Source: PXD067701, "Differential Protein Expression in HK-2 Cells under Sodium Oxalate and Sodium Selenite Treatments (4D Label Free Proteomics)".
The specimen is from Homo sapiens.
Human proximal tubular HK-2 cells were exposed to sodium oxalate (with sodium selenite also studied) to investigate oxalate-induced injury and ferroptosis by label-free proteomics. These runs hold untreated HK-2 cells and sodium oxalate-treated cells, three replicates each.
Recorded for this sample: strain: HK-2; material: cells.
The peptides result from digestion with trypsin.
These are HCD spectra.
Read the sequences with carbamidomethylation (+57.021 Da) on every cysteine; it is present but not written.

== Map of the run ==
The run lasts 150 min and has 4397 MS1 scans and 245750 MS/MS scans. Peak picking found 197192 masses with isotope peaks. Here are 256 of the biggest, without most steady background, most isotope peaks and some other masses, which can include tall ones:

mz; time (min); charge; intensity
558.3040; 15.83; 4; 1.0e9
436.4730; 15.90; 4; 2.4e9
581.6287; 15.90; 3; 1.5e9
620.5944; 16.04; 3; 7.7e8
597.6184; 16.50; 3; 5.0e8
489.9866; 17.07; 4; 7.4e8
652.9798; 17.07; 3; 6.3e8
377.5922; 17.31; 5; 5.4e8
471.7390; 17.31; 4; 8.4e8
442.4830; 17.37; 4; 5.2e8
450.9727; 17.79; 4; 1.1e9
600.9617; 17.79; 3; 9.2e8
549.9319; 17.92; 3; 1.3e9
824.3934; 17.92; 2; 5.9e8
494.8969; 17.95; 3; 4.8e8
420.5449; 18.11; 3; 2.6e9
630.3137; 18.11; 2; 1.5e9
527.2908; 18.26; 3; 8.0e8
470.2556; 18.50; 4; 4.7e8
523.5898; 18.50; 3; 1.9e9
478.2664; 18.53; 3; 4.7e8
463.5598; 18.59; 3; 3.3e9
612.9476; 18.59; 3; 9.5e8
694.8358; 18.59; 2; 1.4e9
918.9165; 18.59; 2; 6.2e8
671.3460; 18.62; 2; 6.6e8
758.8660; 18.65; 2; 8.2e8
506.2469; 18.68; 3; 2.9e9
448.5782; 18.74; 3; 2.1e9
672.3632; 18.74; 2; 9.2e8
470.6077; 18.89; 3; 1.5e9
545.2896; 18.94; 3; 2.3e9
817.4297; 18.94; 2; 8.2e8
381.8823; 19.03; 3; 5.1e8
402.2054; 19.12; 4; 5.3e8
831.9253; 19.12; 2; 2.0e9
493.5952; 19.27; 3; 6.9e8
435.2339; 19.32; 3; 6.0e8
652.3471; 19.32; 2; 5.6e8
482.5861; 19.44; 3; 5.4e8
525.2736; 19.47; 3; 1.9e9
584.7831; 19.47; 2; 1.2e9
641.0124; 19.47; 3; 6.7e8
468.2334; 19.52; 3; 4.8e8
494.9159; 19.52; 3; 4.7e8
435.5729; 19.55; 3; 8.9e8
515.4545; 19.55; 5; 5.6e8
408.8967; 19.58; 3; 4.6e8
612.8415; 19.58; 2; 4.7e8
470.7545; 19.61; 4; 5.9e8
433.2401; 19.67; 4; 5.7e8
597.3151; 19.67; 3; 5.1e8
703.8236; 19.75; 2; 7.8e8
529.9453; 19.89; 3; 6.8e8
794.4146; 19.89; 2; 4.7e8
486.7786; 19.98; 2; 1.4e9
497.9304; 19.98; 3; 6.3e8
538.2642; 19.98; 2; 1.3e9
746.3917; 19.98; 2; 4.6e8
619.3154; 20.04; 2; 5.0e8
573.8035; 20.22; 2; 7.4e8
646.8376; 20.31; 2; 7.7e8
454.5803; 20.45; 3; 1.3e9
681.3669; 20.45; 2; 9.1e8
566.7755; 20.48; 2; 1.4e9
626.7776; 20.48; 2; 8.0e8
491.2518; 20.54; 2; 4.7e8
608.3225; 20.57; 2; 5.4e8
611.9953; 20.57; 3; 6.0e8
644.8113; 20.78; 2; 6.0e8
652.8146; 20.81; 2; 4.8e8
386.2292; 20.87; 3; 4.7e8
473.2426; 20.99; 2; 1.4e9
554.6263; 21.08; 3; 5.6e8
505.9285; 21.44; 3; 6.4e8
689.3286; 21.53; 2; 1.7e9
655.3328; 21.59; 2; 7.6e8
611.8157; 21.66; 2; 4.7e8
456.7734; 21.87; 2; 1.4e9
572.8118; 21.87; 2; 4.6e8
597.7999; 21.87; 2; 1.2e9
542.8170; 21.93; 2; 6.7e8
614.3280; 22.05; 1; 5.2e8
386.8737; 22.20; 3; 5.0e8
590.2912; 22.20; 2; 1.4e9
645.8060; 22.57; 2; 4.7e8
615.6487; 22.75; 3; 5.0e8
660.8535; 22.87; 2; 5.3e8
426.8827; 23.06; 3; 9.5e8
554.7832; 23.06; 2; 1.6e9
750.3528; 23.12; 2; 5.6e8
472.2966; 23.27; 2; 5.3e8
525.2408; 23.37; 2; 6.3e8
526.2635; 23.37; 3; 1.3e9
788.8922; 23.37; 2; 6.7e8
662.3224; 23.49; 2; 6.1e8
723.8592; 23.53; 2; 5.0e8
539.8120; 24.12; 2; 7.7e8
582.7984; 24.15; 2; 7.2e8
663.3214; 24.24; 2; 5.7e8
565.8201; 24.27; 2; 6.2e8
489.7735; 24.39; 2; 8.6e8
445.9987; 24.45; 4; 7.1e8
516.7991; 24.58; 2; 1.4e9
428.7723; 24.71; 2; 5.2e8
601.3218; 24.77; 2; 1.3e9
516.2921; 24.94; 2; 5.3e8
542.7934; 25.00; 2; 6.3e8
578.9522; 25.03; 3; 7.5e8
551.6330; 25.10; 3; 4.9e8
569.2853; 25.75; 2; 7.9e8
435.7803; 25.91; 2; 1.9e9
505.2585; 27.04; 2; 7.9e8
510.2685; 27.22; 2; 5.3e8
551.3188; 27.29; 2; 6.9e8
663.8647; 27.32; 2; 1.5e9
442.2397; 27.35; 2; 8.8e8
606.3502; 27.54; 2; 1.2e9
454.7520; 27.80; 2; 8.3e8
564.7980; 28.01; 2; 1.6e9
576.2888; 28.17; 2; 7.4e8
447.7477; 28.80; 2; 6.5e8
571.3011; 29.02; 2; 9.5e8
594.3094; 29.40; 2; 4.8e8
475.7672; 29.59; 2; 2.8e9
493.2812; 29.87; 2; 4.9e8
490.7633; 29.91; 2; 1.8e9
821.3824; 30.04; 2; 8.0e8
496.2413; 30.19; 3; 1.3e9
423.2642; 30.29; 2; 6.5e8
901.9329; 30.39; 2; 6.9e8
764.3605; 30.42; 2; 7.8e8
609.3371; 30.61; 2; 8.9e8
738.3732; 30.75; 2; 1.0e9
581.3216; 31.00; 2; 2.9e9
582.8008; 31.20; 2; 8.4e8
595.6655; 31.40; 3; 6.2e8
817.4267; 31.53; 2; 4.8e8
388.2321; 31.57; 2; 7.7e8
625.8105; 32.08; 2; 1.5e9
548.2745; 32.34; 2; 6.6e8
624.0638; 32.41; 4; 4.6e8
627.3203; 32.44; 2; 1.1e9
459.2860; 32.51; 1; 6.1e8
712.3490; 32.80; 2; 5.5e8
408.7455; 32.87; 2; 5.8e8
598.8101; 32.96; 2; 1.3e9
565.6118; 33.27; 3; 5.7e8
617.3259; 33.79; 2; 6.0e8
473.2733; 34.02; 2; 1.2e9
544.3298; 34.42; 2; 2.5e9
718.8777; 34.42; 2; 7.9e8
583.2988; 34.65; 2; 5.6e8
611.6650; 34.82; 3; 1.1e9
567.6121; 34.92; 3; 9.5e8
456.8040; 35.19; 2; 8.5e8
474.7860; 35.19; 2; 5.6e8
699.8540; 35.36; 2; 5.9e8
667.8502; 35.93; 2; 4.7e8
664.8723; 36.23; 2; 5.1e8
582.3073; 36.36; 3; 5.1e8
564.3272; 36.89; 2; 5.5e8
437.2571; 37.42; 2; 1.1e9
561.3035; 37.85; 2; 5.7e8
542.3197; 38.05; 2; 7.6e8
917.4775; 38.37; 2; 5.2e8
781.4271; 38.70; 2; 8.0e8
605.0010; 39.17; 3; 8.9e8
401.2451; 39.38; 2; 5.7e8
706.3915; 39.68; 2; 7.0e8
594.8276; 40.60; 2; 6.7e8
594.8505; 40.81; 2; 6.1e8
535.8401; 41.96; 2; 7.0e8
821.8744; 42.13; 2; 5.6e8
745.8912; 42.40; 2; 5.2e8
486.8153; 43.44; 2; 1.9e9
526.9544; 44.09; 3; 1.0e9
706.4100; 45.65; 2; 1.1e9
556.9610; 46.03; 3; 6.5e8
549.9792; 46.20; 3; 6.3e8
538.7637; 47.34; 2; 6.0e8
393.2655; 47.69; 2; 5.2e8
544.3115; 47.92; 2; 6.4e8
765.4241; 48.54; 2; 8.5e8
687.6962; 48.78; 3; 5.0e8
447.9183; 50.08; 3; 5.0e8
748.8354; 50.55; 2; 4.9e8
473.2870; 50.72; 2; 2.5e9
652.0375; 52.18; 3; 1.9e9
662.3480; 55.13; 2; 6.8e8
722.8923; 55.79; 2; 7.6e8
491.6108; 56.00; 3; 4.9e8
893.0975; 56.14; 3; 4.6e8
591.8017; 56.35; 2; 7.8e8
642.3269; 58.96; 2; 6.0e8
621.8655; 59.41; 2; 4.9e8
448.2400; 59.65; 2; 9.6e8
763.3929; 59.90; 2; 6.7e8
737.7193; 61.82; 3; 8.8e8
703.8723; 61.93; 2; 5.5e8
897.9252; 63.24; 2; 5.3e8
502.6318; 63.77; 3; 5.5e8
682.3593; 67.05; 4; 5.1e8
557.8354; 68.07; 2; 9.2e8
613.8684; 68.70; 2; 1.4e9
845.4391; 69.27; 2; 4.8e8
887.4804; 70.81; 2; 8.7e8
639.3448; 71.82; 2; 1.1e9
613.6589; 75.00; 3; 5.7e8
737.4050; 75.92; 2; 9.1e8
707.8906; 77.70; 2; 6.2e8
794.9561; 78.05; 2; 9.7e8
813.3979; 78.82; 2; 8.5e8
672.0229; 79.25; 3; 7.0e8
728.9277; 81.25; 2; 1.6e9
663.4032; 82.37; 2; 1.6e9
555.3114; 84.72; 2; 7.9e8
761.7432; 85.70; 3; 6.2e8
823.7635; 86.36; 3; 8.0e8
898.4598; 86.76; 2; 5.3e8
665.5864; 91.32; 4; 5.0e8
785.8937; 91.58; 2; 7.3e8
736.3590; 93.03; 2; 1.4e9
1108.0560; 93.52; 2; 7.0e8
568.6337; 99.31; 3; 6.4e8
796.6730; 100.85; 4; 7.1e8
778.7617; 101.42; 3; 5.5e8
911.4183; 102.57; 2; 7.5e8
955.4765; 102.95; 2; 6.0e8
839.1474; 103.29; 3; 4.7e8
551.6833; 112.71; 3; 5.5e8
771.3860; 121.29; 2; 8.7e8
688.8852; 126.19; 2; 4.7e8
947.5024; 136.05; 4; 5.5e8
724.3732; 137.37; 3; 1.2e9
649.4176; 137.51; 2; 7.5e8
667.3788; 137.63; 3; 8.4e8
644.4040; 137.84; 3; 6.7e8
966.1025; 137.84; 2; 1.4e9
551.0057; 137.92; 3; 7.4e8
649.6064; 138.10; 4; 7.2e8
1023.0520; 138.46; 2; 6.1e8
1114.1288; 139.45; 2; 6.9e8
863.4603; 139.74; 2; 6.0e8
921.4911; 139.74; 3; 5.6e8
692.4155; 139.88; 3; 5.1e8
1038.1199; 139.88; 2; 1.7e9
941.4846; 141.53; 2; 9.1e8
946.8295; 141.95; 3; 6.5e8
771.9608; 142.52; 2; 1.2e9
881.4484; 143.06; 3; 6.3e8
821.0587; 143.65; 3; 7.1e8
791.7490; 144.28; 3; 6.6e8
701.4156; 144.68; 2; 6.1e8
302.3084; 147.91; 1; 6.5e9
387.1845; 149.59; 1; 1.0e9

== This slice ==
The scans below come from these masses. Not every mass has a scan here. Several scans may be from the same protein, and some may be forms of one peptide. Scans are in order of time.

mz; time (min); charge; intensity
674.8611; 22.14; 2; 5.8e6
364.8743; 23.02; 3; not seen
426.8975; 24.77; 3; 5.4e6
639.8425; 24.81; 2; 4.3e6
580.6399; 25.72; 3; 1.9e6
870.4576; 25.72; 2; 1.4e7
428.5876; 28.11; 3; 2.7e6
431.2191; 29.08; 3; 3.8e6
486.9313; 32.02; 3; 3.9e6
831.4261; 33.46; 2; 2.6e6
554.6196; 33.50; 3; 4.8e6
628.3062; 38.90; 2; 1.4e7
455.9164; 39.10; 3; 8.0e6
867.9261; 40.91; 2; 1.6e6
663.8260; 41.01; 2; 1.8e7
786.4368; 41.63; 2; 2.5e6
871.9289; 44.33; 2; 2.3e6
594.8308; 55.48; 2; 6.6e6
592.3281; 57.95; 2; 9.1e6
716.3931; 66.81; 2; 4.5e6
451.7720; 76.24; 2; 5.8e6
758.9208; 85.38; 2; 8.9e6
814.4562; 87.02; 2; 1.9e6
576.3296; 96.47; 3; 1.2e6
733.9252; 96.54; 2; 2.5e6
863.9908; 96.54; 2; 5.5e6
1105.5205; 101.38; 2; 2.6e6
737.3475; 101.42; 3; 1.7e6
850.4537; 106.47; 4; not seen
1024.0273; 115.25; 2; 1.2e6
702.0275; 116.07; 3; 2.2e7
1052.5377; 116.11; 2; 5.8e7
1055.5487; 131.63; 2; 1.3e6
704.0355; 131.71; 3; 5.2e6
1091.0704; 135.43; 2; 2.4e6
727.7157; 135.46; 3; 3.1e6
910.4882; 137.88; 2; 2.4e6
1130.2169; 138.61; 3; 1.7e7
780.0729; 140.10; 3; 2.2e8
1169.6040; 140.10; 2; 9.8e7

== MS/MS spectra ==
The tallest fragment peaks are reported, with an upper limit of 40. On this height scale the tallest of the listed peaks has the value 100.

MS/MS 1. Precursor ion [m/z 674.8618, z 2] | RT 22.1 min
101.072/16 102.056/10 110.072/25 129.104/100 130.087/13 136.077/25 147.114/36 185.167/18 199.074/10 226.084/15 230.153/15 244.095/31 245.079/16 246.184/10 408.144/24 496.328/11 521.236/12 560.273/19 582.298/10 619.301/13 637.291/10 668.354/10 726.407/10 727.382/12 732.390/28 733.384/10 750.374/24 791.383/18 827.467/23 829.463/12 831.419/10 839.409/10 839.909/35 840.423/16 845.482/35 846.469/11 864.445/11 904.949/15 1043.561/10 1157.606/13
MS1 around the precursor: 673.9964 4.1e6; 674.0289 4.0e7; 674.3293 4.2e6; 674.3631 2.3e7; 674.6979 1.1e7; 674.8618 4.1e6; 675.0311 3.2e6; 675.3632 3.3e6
Proposed peptide: ESTSVLLQQSEK, 80%
Source protein: Desmoglein-2 (DSG2, Q14126), if the peptide is right
Peak assignments: Q immonium at 101.072 | a1 at 102.056 | y1-H2O at 129.104 | y1-NH3 at 130.087 | y1 at 147.114 | b2-H2O at 199.074 | y5 at 619.301 | y6 at 732.390 | y7-H2O at 827.467 | y7 at 845.482

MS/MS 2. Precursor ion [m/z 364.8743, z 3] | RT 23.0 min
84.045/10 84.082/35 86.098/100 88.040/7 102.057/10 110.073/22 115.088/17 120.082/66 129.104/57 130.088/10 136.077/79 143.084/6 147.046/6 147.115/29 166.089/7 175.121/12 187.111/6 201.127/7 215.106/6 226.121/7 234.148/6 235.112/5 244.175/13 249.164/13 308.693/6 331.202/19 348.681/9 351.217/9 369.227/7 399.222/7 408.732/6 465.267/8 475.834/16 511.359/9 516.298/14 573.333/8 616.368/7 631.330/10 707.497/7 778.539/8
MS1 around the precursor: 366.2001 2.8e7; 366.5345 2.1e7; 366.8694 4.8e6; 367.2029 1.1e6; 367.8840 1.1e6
Proposed peptide: YLDKLEPSK, 99%
Source protein: ATP synthase F(1) complex subunit alpha, mitochondrial (ATP5F1A, P25705)
Peak assignments: E-H2O immonium at 84.045 | K-NH3 immonium at 84.082 | L/I immonium at 86.098 | D immonium at 88.040 | E immonium at 102.057 | y1-H2O at 129.104 | y1-NH3 at 130.088 | Y immonium at 136.077 | y1 at 147.115 | y2 at 234.148 | a2 at 249.164 | y3 at 331.202 | y6++ at 351.217 | y7++ at 408.732 | y5 at 573.333

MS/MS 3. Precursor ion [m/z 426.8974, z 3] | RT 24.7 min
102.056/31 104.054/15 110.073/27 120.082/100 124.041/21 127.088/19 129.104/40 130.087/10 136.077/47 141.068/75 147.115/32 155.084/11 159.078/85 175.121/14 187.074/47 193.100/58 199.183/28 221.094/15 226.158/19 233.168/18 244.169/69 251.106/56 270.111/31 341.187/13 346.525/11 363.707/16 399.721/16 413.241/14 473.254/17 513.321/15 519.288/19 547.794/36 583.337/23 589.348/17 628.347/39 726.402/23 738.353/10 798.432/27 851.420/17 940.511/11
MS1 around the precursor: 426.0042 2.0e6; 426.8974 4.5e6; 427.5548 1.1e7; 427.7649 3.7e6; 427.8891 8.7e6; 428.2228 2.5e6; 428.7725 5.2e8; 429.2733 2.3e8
Proposed peptide: GYLFSQGHLTR, 85%
Source protein: Double-stranded RNA-specific adenosine deaminase (ADAR, P55265)
Peak assignments: H immonium at 110.073 | F immonium at 120.082 | Y immonium at 136.077 | y1 at 175.121 | a2 at 193.100 | b2 at 221.094 | y7++ at 399.721 | y8++ at 473.254 | y5 at 583.337 | y7 at 798.432

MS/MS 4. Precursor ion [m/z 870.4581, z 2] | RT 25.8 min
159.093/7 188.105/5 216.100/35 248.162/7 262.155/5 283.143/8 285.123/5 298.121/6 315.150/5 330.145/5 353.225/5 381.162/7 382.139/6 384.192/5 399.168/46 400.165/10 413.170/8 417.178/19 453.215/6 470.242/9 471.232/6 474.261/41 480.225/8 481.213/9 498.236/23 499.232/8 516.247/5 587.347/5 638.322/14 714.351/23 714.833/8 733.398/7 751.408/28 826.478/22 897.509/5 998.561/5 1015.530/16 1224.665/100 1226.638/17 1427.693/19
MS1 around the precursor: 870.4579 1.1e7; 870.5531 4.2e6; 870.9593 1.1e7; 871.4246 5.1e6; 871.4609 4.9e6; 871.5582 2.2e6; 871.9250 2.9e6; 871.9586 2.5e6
Proposed peptide: NTNSVPETAPAAIPETK, 99%
Source protein: Double-stranded RNA-specific adenosine deaminase (ADAR, P55265)
Peak assignments: a2 at 188.105 | b2 at 216.100 | y2 at 248.162 | b3 at 330.145 | int PAAI at 353.225 | b4-H2O at 399.168 | b4 at 417.178 | y4 at 474.261 | b5-H2O at 498.236 | b5 at 516.247 | y5 at 587.347 | y8 at 826.478 | y9 at 897.509 | y10 at 998.561 | y12 at 1224.665

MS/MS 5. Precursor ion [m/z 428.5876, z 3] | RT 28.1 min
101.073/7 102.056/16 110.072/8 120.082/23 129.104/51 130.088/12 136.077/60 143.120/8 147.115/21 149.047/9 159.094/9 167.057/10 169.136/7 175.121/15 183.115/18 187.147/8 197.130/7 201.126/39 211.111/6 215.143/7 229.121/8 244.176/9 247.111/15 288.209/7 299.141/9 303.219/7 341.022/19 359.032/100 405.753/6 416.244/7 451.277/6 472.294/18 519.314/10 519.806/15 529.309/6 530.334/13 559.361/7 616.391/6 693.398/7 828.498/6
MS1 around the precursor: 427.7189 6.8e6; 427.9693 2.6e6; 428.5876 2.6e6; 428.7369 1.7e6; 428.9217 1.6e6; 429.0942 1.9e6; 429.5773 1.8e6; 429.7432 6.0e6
Proposed peptide: DLQVEVKPSIR, 50%
Source protein: Zinc finger RNA-binding protein (ZFR, Q96KR1), if the peptide is right
Peak assignments: E immonium at 102.056 | y1 at 175.121 | a2 at 201.126 | b2-H2O at 211.111 | b2 at 229.121 | y7-H2O++ at 405.753 | y4 at 472.294 | y9-H2O++ at 519.314 | y9-NH3++ at 519.806 | y7 at 828.498

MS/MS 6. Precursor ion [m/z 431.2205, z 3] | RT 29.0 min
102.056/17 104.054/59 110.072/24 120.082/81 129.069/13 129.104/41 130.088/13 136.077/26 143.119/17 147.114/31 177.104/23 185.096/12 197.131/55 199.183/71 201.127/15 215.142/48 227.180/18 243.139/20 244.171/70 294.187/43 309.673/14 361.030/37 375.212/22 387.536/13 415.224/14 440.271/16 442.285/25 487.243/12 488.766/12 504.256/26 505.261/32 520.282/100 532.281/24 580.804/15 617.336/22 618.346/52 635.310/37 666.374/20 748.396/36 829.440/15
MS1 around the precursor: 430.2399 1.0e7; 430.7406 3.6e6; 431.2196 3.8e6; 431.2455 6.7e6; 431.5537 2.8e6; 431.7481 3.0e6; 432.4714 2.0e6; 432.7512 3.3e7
Proposed peptide: MPSFYSHGLPR, 75%
Source protein: Double-stranded RNA-specific adenosine deaminase (ADAR, P55265), if the peptide is right
Peak assignments: M immonium at 104.054 | H immonium at 110.072 | F immonium at 120.082 | Y immonium at 136.077 | y10+++ at 387.536 | y7++ at 415.224 | y4 at 442.285 | y9++ at 532.281 | y10++ at 580.804 | y6 at 666.374 | y7 at 829.440

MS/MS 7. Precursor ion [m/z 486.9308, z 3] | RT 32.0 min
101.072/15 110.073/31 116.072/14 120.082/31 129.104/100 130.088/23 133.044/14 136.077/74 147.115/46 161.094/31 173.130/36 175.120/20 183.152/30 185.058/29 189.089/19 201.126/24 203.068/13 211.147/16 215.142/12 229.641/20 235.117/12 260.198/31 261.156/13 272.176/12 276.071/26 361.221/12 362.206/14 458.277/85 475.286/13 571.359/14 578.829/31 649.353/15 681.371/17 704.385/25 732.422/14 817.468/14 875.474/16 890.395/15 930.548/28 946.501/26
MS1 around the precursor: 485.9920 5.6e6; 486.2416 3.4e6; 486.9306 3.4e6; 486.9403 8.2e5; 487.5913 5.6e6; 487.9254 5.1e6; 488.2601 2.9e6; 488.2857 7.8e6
Proposed peptide: TSNPLASHDYILK, 99%
Source protein: Endoplasmic reticulum-Golgi intermediate compartment protein 1 (ERGIC1, Q969X5)
Peak assignments: H immonium at 110.073 | y1-H2O at 129.104 | y1-NH3 at 130.088 | Y immonium at 136.077 | y1 at 147.115 | a2 at 161.094 | b2 at 189.089 | y2 at 260.198 | y10++ at 578.829 | y7 at 875.474 | y8 at 946.501

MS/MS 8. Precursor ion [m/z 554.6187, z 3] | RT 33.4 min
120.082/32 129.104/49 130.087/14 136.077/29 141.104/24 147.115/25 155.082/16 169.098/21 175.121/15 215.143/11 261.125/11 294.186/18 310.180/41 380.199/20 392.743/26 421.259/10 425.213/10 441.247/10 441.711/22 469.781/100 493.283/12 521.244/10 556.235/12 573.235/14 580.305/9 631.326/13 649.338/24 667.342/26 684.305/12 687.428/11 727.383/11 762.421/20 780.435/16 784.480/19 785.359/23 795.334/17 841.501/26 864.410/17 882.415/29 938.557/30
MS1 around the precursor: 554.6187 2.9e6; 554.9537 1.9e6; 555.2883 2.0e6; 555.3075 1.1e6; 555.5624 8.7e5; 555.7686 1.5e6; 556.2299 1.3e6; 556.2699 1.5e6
Proposed peptide: LEHLSSLPTQMDYK, 99%
Source protein: Signal peptidase complex subunit 1 (SPCS1, Q9Y6A9)
Peak assignments: y1-H2O at 129.104 | y1-NH3 at 130.087 | Y immonium at 136.077 | y1 at 147.115 | a2 at 215.143 | y2 at 310.180 | b3 at 380.199 | y3 at 425.213 | y7++ at 441.711 | b4 at 493.283 | b6-H2O at 649.338 | b6 at 667.342 | y5 at 684.305 | b7-H2O at 762.421 | b7 at 780.435 | y6 at 785.359 | y7-H2O at 864.410 | y7 at 882.415

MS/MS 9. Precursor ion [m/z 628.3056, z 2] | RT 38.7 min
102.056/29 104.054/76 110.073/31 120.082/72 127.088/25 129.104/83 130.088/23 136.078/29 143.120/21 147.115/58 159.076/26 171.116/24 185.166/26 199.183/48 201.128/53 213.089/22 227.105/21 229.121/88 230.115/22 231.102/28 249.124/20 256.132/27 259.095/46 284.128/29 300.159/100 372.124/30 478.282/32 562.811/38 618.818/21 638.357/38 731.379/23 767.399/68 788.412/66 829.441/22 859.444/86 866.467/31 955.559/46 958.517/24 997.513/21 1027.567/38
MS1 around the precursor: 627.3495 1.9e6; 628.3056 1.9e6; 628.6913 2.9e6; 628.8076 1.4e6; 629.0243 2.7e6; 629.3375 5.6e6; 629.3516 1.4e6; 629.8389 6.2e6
Proposed peptide: EEMVEFSSGLK, 99%
Source protein: ATP synthase F(1) complex subunit alpha, mitochondrial (ATP5F1A, P25705)
Peak assignments: a1 at 102.056 | M immonium at 104.054 | F immonium at 120.082 | y1-H2O at 129.104 | y1-NH3 at 130.088 | y1 at 147.115 | a2 at 231.102 | b2 at 259.095 | b3-H2O at 372.124 | y6 at 638.357 | y7 at 767.399 | y8 at 866.467 | y9 at 997.513

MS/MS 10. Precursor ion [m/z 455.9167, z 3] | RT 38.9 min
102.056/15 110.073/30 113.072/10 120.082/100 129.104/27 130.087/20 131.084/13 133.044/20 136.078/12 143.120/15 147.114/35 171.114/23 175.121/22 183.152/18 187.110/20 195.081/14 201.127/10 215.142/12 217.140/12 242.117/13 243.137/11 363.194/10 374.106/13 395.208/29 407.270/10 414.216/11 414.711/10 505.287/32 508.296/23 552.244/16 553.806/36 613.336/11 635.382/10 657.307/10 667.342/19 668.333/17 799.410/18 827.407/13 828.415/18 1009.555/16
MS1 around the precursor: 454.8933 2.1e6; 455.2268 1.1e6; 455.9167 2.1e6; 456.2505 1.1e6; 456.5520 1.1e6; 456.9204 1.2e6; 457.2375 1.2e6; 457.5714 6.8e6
Proposed peptide: GTTPPIWHLTDK, 99%
Source protein: Double-stranded RNA-specific adenosine deaminase (ADAR, P55265)
Peak assignments: H immonium at 110.073 | y1-H2O at 129.104 | y1-NH3 at 130.087 | a2 at 131.084 | y1 at 147.114 | b3-H2O at 242.117 | y3 at 363.194 | y8++ at 505.287 | y9++ at 553.806 | y5 at 613.336 | y6 at 799.410 | y8 at 1009.555

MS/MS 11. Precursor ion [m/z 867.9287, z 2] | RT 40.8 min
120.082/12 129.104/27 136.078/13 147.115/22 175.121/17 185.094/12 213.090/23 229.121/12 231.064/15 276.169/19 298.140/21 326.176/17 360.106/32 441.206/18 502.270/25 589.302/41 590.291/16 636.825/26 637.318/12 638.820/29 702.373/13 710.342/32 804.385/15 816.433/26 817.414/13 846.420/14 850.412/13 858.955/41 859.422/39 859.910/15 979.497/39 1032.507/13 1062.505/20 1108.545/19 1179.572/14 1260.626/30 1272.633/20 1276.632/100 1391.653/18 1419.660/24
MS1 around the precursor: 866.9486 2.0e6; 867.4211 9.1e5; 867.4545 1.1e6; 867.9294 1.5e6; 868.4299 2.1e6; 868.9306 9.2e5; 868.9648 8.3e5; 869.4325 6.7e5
Proposed peptide: ETLDPAEYNISPETR, 99%
Source protein: NADH dehydrogenase [ubiquinone] 1 beta subcomplex subunit 4 (NDUFB4, O95168)
Peak assignments: Y immonium at 136.078 | y1 at 175.121 | int SP at 185.094 | b2-H2O at 213.090 | int LD at 229.121 | y2 at 276.169 | b3-H2O at 326.176 | b4-H2O at 441.206 | y4 at 502.270 | y5 at 589.302 | y10++ at 590.291 | y11++ at 638.820 | y6 at 702.373 | y7 at 816.433 | prec-NH3++ at 859.422 | y8 at 979.497 | y9 at 1108.545 | y10 at 1179.572 | y11 at 1276.632 | y12 at 1391.653

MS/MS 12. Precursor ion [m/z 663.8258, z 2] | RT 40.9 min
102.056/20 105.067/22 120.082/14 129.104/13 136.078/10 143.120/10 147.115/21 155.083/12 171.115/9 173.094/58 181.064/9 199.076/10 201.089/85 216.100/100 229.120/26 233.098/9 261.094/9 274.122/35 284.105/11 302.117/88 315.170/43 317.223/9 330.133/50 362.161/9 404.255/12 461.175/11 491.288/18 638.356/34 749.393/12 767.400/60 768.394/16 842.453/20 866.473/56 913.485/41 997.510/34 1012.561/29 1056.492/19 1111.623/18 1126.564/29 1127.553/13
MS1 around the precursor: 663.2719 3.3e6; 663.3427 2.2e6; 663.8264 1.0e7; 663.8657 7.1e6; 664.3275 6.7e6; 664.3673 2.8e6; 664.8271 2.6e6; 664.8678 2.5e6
Compared with scan 9, the neutral mass is about 71.04 Da heavier. The peaks in common include scan 9's y1, y6, y7, y8 and y9. Moved by the same mass: that scan's b2 to 330.133 (b3 here).
Proposed peptide: AEEMVEFSSGLK, 99%
Source protein: ATP synthase F(1) complex subunit alpha, mitochondrial (ATP5F1A, P25705)
Peak assignments: E immonium at 102.056 | F immonium at 120.082 | y1-H2O at 129.104 | int GL-CO at 143.120 | y1 at 147.115 | int GL at 171.115 | a2 at 173.094 | b2 at 201.089 | int VE at 229.120 | int EM-CO at 233.098 | int EM at 261.094 | y3 at 317.223 | b3 at 330.133 | y4 at 404.255 | b4 at 461.175 | y5 at 491.288 | y6 at 638.356 | y7-H2O at 749.393 | y7 at 767.400 | y8 at 866.473 | y9 at 997.510 | y10 at 1126.564

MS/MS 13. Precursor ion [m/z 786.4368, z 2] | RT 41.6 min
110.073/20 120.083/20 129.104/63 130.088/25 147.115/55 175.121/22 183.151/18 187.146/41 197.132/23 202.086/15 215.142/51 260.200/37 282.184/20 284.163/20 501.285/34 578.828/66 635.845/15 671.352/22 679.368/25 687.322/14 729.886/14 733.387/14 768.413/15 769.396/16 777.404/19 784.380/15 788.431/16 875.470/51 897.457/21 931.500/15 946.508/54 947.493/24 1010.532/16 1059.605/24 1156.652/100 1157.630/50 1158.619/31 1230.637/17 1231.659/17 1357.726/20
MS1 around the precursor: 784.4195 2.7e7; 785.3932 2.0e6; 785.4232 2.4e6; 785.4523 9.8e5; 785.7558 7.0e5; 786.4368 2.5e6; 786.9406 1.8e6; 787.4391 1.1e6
Relative to scan 7, the neutral mass is about 113.09 Da heavier. The peaks in common include scan 7's y1, y2, y7, y8 and y10++.
Proposed peptide: LTSNPLASHDYILK, 99%
Source protein: Endoplasmic reticulum-Golgi intermediate compartment protein 1 (ERGIC1, Q969X5)
Peak assignments: H immonium at 110.073 | y1-H2O at 129.104 | y1-NH3 at 130.088 | y1 at 147.115 | a2 at 187.146 | b2-H2O at 197.132 | int SN at 202.086 | b2 at 215.142 | y2 at 260.200 | int PLA at 282.184 | b3-H2O at 284.163 | y10++ at 578.828 | y11++ at 635.845 | y12++ at 679.368 | y13++ at 729.886 | y6 at 788.431 | y7 at 875.470 | y8 at 946.508 | y9 at 1059.605 | y10 at 1156.652 | y12 at 1357.726

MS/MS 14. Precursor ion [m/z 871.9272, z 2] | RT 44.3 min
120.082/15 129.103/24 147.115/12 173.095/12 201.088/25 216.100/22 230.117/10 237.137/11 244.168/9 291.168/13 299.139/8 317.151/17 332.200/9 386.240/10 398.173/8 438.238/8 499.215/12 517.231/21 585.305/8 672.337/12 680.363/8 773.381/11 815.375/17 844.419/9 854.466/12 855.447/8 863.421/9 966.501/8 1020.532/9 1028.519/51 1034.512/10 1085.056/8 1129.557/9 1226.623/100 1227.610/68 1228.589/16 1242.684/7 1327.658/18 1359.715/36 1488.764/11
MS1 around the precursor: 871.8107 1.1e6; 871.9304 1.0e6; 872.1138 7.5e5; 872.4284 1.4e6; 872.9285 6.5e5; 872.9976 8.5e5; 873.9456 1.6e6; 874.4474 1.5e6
Proposed peptide: AESQTPTPSATSFFSGK, 99%
Source protein: Double-stranded RNA-specific adenosine deaminase (ADAR, P55265)
Peak assignments: F immonium at 120.082 | y1-H2O at 129.103 | y1 at 147.115 | a2 at 173.095 | b2 at 201.088 | int SQ at 216.100 | int QT at 230.117 | y3 at 291.168 | b4-H2O at 398.173 | y4 at 438.238 | b5-H2O at 499.215 | b5 at 517.231 | y5 at 585.305 | y6 at 672.337 | y7 at 773.381 | y8 at 844.419 | prec-NH3++ at 863.421 | y10 at 1028.519 | y11 at 1129.557 | y12 at 1226.623 | y13 at 1327.658

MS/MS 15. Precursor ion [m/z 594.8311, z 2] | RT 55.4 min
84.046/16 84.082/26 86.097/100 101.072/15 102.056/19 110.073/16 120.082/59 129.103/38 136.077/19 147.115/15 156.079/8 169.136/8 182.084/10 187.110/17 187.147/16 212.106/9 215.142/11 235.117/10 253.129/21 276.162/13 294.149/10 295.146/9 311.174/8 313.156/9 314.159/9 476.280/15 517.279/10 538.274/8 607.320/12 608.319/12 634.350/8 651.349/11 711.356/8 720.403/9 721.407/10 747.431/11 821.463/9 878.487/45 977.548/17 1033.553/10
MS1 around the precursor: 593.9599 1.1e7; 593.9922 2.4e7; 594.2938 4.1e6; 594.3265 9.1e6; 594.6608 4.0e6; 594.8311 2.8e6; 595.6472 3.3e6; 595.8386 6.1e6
Proposed peptide: NPVGGLLEYAR, 80%
Source protein: Double-stranded RNA-specific adenosine deaminase (ADAR, P55265), if the peptide is right
Peak assignments: E-H2O immonium at 84.046 | L/I immonium at 86.097 | E immonium at 102.056 | Y immonium at 136.077 | b2 at 212.106 | b3-NH3 at 294.149 | b3 at 311.174 | y4 at 538.274 | b7-NH3 at 634.350 | y5 at 651.349 | y7 at 821.463 | y8 at 878.487 | y9 at 977.548

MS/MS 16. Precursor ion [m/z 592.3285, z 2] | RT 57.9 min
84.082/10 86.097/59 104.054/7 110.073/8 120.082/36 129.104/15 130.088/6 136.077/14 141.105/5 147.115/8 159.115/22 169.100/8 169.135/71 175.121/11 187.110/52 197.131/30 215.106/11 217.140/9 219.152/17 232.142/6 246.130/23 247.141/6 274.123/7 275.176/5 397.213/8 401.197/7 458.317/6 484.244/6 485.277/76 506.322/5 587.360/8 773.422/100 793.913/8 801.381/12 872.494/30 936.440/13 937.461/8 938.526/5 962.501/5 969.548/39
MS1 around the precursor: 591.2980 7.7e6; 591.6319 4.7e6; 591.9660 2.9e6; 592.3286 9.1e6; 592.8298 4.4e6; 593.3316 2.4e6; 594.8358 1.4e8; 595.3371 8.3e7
Proposed peptide: DVPVGEELLGR, 99%
Source protein: ATP synthase F(1) complex subunit alpha, mitochondrial (ATP5F1A, P25705)
Peak assignments: L/I immonium at 86.097 | int VP-CO at 169.135 | y1 at 175.121 | a2 at 187.110 | int VP at 197.131 | b2 at 215.106 | y2 at 232.142 | y4 at 458.317 | y9++ at 485.277 | y5 at 587.360 | y7 at 773.422 | y8 at 872.494 | y9 at 969.548

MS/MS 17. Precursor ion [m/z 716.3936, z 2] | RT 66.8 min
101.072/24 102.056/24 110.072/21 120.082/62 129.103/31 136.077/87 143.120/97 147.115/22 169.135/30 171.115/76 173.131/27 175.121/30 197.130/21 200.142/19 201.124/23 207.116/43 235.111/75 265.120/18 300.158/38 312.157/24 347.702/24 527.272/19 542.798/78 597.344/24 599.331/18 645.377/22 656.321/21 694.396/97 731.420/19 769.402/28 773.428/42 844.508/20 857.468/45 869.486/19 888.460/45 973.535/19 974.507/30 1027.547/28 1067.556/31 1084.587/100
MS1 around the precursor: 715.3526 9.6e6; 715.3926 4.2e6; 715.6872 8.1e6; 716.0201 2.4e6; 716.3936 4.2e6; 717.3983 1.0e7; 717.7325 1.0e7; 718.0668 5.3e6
Proposed peptide: SFLPVDQGGSLVGR, 90%
Source protein: Desmoglein-2 (DSG2, Q14126)
Peak assignments: Q immonium at 101.072 | F immonium at 120.082 | y1 at 175.121 | a2 at 207.116 | b2 at 235.111 | int PVD at 312.157 | y11++ at 542.798 | y12++ at 599.331 | y7 at 645.377 | b7-H2O at 769.402 | y8 at 773.428 | y9 at 888.460 | y11-NH3 at 1067.556 | y11 at 1084.587

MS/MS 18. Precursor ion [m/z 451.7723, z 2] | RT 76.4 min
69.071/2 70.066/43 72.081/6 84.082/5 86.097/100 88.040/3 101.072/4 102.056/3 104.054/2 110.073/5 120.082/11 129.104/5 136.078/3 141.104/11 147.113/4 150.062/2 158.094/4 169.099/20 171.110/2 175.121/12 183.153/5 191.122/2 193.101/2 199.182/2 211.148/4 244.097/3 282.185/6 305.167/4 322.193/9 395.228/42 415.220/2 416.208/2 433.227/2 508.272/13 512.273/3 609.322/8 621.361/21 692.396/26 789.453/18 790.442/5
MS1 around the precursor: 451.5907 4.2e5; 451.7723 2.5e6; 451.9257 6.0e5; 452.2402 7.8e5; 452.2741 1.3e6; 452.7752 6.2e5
Proposed peptide: IPAIWFR, 99%
Source protein: Endoplasmic reticulum-Golgi intermediate compartment protein 1 (ERGIC1, Q969X5)
Peak assignments: P immonium at 70.066 | L/I immonium at 86.097 | F immonium at 120.082 | int PA-CO at 141.104 | y1-NH3 at 158.094 | int PA at 169.099 | y1 at 175.121 | a2 at 183.153 | b2 at 211.148 | b3 at 282.185 | y2-NH3 at 305.167 | y2 at 322.193 | y6++ at 395.228 | y3 at 508.272 | y4 at 621.361 | y5 at 692.396 | y6 at 789.453

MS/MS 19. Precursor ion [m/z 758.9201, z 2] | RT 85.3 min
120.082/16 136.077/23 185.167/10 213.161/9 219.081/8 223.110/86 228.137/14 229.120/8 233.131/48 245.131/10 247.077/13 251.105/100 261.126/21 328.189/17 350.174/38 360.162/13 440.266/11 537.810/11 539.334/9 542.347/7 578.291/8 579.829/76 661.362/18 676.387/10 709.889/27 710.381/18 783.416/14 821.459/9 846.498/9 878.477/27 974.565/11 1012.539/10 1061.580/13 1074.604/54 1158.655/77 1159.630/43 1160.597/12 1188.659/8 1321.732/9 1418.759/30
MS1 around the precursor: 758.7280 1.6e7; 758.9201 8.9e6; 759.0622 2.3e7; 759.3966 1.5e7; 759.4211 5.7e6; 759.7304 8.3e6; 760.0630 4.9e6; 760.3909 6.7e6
Proposed peptide: LNTNPVGGLLEYAR, 80%
Source protein: Double-stranded RNA-specific adenosine deaminase (ADAR, P55265), if the peptide is right
Peak assignments: Y immonium at 136.077 | b2 at 228.137 | y10++ at 537.810 | y7 at 821.459 | y8 at 878.477 | y10 at 1074.604 | y11 at 1188.659

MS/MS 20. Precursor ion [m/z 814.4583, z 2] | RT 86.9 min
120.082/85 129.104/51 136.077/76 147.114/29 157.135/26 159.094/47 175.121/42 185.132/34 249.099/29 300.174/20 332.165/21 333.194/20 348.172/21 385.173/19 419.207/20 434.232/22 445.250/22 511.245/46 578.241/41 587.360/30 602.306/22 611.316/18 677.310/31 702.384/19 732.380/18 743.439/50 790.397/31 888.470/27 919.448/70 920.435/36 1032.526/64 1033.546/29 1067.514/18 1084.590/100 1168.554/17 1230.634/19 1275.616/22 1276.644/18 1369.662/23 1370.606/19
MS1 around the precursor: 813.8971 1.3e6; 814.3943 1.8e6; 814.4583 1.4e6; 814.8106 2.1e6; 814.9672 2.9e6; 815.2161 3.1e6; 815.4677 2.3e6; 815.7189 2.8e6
Proposed peptide: VPSFLPVDQGGSLVGR, 15% / MSLLPRRAPPVSM(+15.99)R selected as M+1, 10%
Source protein: Desmoglein-2 (DSG2, Q14126), if the peptide is right
Peak assignments under the best match: F immonium at 120.082 | y1 at 175.121 | y9 at 888.470 | y11 at 1084.590

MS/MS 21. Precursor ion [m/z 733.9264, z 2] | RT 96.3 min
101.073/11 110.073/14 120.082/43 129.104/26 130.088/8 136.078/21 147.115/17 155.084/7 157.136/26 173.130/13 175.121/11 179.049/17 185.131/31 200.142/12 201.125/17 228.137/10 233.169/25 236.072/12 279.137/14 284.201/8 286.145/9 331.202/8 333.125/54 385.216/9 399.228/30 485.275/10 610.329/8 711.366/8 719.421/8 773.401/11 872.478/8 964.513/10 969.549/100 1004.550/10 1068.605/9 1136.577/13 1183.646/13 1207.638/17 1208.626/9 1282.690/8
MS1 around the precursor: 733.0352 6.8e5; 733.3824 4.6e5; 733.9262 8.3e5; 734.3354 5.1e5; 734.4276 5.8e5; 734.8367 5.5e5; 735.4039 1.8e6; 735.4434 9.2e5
Against scan 16, this peptide measures about 283.20 Da heavier. The peaks in common include that scan's y1, y8, y9 and y9++.
Proposed peptide: AIVDVPVGEELLGR, 99%
Source protein: ATP synthase F(1) complex subunit alpha, mitochondrial (ATP5F1A, P25705)
Peak assignments: a2 at 157.136 | y1 at 175.121 | b2 at 185.131 | b3 at 284.201 | int VGE at 286.145 | b4 at 399.228 | y9++ at 485.275 | y8 at 872.478 | y9 at 969.549 | y10 at 1068.605 | y11 at 1183.646 | y12 at 1282.690

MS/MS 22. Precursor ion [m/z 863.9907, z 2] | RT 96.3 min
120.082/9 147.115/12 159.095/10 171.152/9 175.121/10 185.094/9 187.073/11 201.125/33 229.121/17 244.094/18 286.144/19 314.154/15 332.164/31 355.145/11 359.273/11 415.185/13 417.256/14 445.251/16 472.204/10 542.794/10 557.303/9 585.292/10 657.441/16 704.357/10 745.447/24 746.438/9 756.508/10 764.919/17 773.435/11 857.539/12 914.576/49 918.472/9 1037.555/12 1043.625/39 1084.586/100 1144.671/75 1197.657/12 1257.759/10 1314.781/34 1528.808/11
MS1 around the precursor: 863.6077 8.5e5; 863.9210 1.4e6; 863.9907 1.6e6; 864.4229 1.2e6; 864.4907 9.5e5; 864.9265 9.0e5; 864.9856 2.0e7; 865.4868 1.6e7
Against scan 17, this peptide measures about 295.19 Da heavier. The peaks in common include that scan's y1, y8, y11 and y11++.
Proposed peptide: VVPSFLPVDQGGSLVGR, 90%
Source protein: Desmoglein-2 (DSG2, Q14126)
Peak assignments: F immonium at 120.082 | a2 at 171.152 | y1 at 175.121 | int PSF-H2O at 314.154 | int PSF at 332.164 | int PSFL at 445.251 | y11++ at 542.794 | y15++ at 764.919 | y8 at 773.435 | y11 at 1084.586

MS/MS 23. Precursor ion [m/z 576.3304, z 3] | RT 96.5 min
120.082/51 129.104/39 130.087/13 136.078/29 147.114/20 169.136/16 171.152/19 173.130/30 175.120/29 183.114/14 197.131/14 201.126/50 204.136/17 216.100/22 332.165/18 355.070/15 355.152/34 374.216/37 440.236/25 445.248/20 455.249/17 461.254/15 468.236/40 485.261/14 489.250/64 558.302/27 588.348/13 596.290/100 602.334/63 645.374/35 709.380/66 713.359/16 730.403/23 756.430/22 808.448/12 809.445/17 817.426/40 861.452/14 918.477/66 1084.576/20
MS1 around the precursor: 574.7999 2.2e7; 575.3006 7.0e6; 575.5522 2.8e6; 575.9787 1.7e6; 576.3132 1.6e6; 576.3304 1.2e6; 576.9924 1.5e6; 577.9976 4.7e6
Against scan 17, this peptide measures about 295.20 Da heavier. Shared peaks include scan 17's y1, y7 and y11.
Proposed peptide: VVPSFLPVDQGGSLVGR, 90%
Source protein: Desmoglein-2 (DSG2, Q14126)
Peak assignments: F immonium at 120.082 | a2 at 171.152 | y1 at 175.120 | y10-H2O++ at 485.261 | y6 at 588.348 | y7 at 645.374 | y11 at 1084.576

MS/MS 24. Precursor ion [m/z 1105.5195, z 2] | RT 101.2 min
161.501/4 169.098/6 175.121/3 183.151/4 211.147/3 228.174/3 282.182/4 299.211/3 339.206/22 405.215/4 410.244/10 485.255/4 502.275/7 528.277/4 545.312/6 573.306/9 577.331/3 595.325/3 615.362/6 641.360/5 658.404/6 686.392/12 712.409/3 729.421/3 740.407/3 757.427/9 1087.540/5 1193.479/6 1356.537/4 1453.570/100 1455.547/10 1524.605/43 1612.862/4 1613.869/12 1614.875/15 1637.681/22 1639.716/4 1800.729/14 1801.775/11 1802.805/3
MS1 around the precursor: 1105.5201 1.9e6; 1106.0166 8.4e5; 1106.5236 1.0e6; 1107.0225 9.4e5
Proposed peptide: APLQYLAPYSGCSMGEYFR, 99%
Source protein: ATP synthase F(1) complex subunit alpha, mitochondrial (ATP5F1A, P25705)
Peak assignments: b2 at 169.098 | y1 at 175.121 | int PL-CO at 183.151 | int PL at 211.147 | b3 at 282.182 | int PLQ at 339.206 | int LQY at 405.215 | b4 at 410.244 | y3 at 485.255 | a5 at 545.312 | b5 at 573.306 | b6 at 686.392 | b7-NH3 at 740.407 | b7 at 757.427 | b10-NH3 at 1087.540 | y10 at 1193.479 | y11 at 1356.537 | y12 at 1453.570 | y13 at 1524.605

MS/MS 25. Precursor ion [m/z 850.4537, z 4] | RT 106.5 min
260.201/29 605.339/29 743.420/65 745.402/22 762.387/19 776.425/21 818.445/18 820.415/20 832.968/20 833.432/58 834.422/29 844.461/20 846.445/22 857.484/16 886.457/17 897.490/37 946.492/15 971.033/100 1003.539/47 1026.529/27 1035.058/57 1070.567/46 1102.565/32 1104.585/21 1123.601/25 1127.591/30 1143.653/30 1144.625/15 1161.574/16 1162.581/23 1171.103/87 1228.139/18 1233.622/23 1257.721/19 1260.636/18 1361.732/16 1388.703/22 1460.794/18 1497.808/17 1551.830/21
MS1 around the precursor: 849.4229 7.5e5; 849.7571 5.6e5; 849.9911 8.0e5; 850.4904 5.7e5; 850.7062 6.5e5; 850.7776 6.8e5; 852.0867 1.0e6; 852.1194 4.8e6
Proposed peptide: ERESFLAPSSGVQPTLAMPNIAVGQNVTVTER, 90%
Source protein: Desmoglein-2 (DSG2, Q14126)
Peak assignments: y5 at 605.339 | b6 at 762.387 | y7 at 818.445 | b7 at 833.432 | y8 at 946.492 | y9 at 1003.539 | y10 at 1102.565 | b21-H2O++ at 1104.585 | b11 at 1161.574 | b12 at 1260.636 | b13 at 1388.703 | y14 at 1497.808

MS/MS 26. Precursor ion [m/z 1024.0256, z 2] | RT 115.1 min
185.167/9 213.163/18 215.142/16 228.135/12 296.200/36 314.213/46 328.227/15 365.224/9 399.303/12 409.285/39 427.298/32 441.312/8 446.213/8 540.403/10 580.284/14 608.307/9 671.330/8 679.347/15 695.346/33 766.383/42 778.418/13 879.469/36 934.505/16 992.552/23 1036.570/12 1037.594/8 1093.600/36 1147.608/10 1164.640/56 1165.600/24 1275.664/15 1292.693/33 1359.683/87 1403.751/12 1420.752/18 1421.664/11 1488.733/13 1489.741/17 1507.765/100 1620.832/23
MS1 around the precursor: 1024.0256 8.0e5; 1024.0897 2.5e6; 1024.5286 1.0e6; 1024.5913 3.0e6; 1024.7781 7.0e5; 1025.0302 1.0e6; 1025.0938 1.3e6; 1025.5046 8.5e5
Proposed peptide: MSLNLEPDNVGVVVFGNDK, 90%
Source protein: ATP synthase F(1) complex subunit alpha, mitochondrial (ATP5F1A, P25705)
Peak assignments: b4 at 446.213 | y5 at 580.284 | y13-H2O++ at 671.330 | y6 at 679.347 | y7 at 778.418 | y9 at 934.505 | y11 at 1147.608 | y13 at 1359.683 | y14 at 1488.733 | y14 isotope at 1489.741

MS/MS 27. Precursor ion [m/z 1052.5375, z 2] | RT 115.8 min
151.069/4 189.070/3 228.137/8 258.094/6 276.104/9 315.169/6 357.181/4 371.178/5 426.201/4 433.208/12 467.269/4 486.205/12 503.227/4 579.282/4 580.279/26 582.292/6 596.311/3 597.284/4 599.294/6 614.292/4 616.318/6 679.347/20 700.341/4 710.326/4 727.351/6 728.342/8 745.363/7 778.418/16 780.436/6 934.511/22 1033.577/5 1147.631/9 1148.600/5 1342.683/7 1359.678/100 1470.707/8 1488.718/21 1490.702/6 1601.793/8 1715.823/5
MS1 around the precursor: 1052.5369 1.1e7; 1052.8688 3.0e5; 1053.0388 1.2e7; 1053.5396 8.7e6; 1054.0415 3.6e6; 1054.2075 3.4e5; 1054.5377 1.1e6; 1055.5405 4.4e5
Against scan 26, this peptide measures about 57.02 Da heavier. The peaks in common include that scan's y5, y6, y7, y9 and y11. Shifted by that mass: that scan's b4 to 503.227 (b5 here).
Proposed peptide: GMSLNLEPDNVGVVVFGNDK, 99%
Source protein: ATP synthase F(1) complex subunit alpha, mitochondrial (ATP5F1A, P25705)
Peak assignments: b2 at 189.070 | int LN at 228.137 | b3-H2O at 258.094 | b3 at 276.104 | int SLN at 315.169 | int NLE at 357.181 | b4-H2O at 371.178 | int PDNV at 426.201 | y4 at 433.208 | b5-NH3 at 486.205 | b5 at 503.227 | y5 at 580.279 | int PDNVGV at 582.292 | b6-NH3 at 599.294 | b6 at 616.318 | y6 at 679.347 | b7-H2O at 727.351 | b7-NH3 at 728.342 | b7 at 745.363 | y7 at 778.418 | y9 at 934.511 | y10 at 1033.577 | y11 at 1147.631 | y13-NH3 at 1342.683

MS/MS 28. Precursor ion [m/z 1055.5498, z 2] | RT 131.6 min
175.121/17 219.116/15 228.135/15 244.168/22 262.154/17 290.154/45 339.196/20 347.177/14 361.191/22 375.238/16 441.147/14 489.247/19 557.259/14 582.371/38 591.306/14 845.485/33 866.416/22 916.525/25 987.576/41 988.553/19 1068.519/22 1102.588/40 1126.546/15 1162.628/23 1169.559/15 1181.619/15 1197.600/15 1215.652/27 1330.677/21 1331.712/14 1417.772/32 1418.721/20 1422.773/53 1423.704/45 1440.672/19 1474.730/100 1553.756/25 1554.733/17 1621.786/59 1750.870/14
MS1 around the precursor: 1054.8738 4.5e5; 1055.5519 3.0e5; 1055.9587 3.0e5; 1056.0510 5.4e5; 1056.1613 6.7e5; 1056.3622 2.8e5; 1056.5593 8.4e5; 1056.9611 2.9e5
Proposed peptide: AAFAQFGSDLDAATQQLLSR, 99%
Source protein: ATP synthase F(1) complex subunit alpha, mitochondrial (ATP5F1A, P25705)
Peak assignments: y1 at 175.121 | int AF at 219.116 | y2 at 262.154 | b3 at 290.154 | b4 at 361.191 | y3 at 375.238 | b5 at 489.247 | y7 at 845.485 | y8 at 916.525 | y9 at 987.576 | y10 at 1102.588 | y11 at 1215.652 | y12 at 1330.677 | y14 at 1474.730 | y15 at 1621.786

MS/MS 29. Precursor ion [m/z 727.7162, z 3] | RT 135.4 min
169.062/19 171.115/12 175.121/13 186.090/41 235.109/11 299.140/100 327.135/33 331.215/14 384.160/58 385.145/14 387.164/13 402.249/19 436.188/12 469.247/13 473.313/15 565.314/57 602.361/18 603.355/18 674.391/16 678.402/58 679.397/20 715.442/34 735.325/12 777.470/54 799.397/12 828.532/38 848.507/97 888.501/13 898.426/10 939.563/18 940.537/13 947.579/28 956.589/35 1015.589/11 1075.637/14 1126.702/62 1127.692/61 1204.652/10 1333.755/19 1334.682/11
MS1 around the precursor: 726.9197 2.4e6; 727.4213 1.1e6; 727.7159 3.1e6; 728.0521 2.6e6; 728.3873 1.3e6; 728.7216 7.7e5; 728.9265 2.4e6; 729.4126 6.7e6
Proposed peptide: GQYSPMAIEEQVAVIYAGVR, 99%
Source protein: ATP synthase F(1) complex subunit alpha, mitochondrial (ATP5F1A, P25705)
Peak assignments: b2-NH3 at 169.062 | y1 at 175.121 | b2 at 186.090 | y3 at 331.215 | y4 at 402.249 | b4 at 436.188 | y5 at 565.314 | y6 at 678.402 | b7 at 735.325 | y7 at 777.470 | y8 at 848.507 | y9 at 947.579 | y10 at 1075.637

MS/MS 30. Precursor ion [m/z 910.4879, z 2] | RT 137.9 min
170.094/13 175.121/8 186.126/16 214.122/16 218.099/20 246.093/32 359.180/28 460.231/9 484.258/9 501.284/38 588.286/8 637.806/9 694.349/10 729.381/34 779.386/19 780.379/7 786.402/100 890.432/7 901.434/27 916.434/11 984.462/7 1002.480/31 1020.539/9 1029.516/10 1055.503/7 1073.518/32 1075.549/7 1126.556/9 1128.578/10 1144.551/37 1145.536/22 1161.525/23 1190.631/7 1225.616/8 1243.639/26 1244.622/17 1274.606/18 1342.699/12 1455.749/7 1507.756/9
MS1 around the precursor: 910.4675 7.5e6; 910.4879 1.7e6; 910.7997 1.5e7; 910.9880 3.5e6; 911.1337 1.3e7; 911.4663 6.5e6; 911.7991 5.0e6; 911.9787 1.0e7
Proposed peptide: NVVGPYGLLQPFADAMK, 60%
Source protein: NADH-ubiquinone oxidoreductase chain 1 (MT-ND1, P03886), if the peptide is right
Peak assignments: a2 at 186.126 | b2 at 214.122 | y7 at 779.386 | y11 at 1190.631 | y14 at 1507.756

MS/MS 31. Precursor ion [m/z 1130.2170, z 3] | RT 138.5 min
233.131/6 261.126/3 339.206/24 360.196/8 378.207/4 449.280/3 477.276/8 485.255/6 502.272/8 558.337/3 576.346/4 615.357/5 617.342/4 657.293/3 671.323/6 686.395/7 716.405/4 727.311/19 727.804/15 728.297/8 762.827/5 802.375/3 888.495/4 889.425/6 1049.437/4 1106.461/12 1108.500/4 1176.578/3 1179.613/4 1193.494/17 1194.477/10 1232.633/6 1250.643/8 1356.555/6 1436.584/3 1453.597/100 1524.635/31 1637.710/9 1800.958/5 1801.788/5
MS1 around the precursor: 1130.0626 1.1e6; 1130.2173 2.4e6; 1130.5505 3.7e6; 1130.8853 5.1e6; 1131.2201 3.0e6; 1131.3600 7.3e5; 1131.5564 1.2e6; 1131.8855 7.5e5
Relative to scan 24, this peptide measures about 1178.60 Da heavier. Recurring here: scan 24's y3, y10, y11, y12 and y13.
Proposed peptide: YTIVVSATASDAAPLQYLAPYSGCSMGEYFR, 90%
Source protein: ATP synthase F(1) complex subunit alpha, mitochondrial (ATP5F1A, P25705)
Peak assignments: int PY-CO at 233.131 | int PY at 261.126 | int PLQ at 339.206 | b3-H2O at 360.196 | b3 at 378.207 | a4 at 449.280 | b4 at 477.276 | y3 at 485.255 | int PLQY at 502.272 | b5-H2O at 558.337 | b5 at 576.346 | int PLQYL at 615.357 | y5 at 671.323 | int PLQYLA at 686.395 | b7-H2O at 716.405 | y12++ at 727.311 | y13++ at 762.827 | y6 at 802.375 | b9-H2O at 888.495 | y8 at 1049.437 | y9 at 1106.461 | b12 at 1179.613 | y10 at 1193.494 | b13-H2O at 1232.633 | b13 at 1250.643 | y11 at 1356.555 | y12-NH3 at 1436.584 | y12 at 1453.597 | y13 at 1524.635 | y14 at 1637.710

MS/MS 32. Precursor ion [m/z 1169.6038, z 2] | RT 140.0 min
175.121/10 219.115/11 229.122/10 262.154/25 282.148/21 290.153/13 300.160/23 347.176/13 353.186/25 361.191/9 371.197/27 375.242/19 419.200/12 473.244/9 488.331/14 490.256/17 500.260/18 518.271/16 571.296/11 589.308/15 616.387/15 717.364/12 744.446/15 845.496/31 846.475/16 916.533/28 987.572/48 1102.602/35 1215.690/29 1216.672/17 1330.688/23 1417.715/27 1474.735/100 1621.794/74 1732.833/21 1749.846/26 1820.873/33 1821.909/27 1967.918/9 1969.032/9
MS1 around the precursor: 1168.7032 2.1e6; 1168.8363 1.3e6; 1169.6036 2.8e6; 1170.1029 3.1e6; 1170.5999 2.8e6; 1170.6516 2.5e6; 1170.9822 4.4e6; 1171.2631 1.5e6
Relative to scan 28, the neutral mass is about 228.11 Da heavier. Shared peaks include scan 28's y1, y2, y3, y7, y8, y9 and y10. Moved by the same mass: that scan's b3 to 518.271 (b5 here), b4 to 589.308 (b6 here), b5 to 717.364 (b7 here).
Proposed peptide: EVAAFAQFGSDLDAATQQLLSR, 99%
Source protein: ATP synthase F(1) complex subunit alpha, mitochondrial (ATP5F1A, P25705)
Peak assignments: y1 at 175.121 | int AF at 219.115 | b2 at 229.122 | y2 at 262.154 | b3-H2O at 282.148 | int AAF at 290.153 | b3 at 300.160 | int FAQ at 347.176 | b4-H2O at 353.186 | int AAFA at 361.191 | b4 at 371.197 | y3 at 375.242 | y4 at 488.331 | b5-H2O at 500.260 | b5 at 518.271 | b6-H2O at 571.296 | b6 at 589.308 | y5 at 616.387 | b7 at 717.364 | y6 at 744.446 | y7 at 845.496 | y8 at 916.533 | y9 at 987.572 | y10 at 1102.602 | y11 at 1215.690

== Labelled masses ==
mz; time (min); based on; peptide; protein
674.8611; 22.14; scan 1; ESTSVLLQQSEK (uncertain); DSG2, if the peptide is right
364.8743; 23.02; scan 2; YLDKLEPSK; ATP5F1A
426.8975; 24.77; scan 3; GYLFSQGHLTR; ADAR
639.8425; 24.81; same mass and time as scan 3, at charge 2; GYLFSQGHLTR; ADAR
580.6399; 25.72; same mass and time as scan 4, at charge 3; NTNSVPETAPAAIPETK; ADAR
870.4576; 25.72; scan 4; NTNSVPETAPAAIPETK; ADAR
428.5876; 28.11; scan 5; DLQVEVKPSIR (uncertain); ZFR, if the peptide is right
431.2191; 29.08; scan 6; MPSFYSHGLPR (uncertain); ADAR, if the peptide is right
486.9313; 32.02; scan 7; TSNPLASHDYILK; ERGIC1
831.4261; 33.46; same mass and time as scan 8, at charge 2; LEHLSSLPTQMDYK; SPCS1
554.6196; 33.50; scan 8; LEHLSSLPTQMDYK; SPCS1
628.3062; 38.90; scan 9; EEMVEFSSGLK; ATP5F1A
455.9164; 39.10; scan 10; GTTPPIWHLTDK; ADAR
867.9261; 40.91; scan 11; ETLDPAEYNISPETR; NDUFB4
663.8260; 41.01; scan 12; AEEMVEFSSGLK; ATP5F1A
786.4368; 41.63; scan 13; LTSNPLASHDYILK; ERGIC1
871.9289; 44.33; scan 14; AESQTPTPSATSFFSGK; ADAR
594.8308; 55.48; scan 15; NPVGGLLEYAR (uncertain); ADAR, if the peptide is right
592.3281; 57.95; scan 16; DVPVGEELLGR; ATP5F1A
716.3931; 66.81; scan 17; SFLPVDQGGSLVGR; DSG2
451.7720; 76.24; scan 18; IPAIWFR; ERGIC1
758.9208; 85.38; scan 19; LNTNPVGGLLEYAR (uncertain); ADAR, if the peptide is right
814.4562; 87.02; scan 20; VPSFLPVDQGGSLVGR (only a guess); DSG2, if the peptide is right
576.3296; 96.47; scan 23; VVPSFLPVDQGGSLVGR; DSG2
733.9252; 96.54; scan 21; AIVDVPVGEELLGR; ATP5F1A
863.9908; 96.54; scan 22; VVPSFLPVDQGGSLVGR; DSG2
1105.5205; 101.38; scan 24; APLQYLAPYSGCSMGEYFR; ATP5F1A
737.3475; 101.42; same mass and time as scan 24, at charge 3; APLQYLAPYSGCSMGEYFR; ATP5F1A
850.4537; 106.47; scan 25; ERESFLAPSSGVQPTLAMPNIAVGQNVTVTER; DSG2
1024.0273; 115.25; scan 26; MSLNLEPDNVGVVVFGNDK; ATP5F1A
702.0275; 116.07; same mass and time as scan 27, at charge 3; GMSLNLEPDNVGVVVFGNDK; ATP5F1A
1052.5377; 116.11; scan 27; GMSLNLEPDNVGVVVFGNDK; ATP5F1A
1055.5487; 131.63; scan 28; AAFAQFGSDLDAATQQLLSR; ATP5F1A
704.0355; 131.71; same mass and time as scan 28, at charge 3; AAFAQFGSDLDAATQQLLSR; ATP5F1A
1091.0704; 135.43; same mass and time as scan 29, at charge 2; GQYSPMAIEEQVAVIYAGVR; ATP5F1A
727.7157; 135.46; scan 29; GQYSPMAIEEQVAVIYAGVR; ATP5F1A
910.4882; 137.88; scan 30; NVVGPYGLLQPFADAMK (uncertain); MT-ND1, if the peptide is right
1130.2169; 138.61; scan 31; YTIVVSATASDAAPLQYLAPYSGCSMGEYFR; ATP5F1A
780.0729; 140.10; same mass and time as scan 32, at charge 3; EVAAFAQFGSDLDAATQQLLSR; ATP5F1A
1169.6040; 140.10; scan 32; EVAAFAQFGSDLDAATQQLLSR; ATP5F1A

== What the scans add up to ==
- Scans 2, 9, 12, 16, 21, 24, 26, 27, 28, 29, 31 and 32: 12 peptides of ATP synthase F(1) complex subunit alpha, mitochondrial (ATP5F1A, P25705). These scans cover residues 92-123, 136-149, 271-301, 442-463, 474-493 and 495-503 of its 553 residues.
- Scans 3, 4, 10 and 14: 4 peptides of Double-stranded RNA-specific adenosine deaminase (ADAR, P55265). These scans cover residues 347-358, 368-384, 597-613 and 1068-1078 of its 1226 residues. Scans 6, 15 and 19 may belong here too.
- Scans 7, 13 and 18: 3 peptides of Endoplasmic reticulum-Golgi intermediate compartment protein 1 (ERGIC1, Q969X5). These scans cover residues 177-190 and 226-232 of its 290 residues.
- Scans 17, 22, 23 and 25: 3 peptides of Desmoglein-2 (DSG2, Q14126). These scans cover residues 668-684 and 1018-1049 of its 1118 residues. Scans 1 and 20 may belong here too.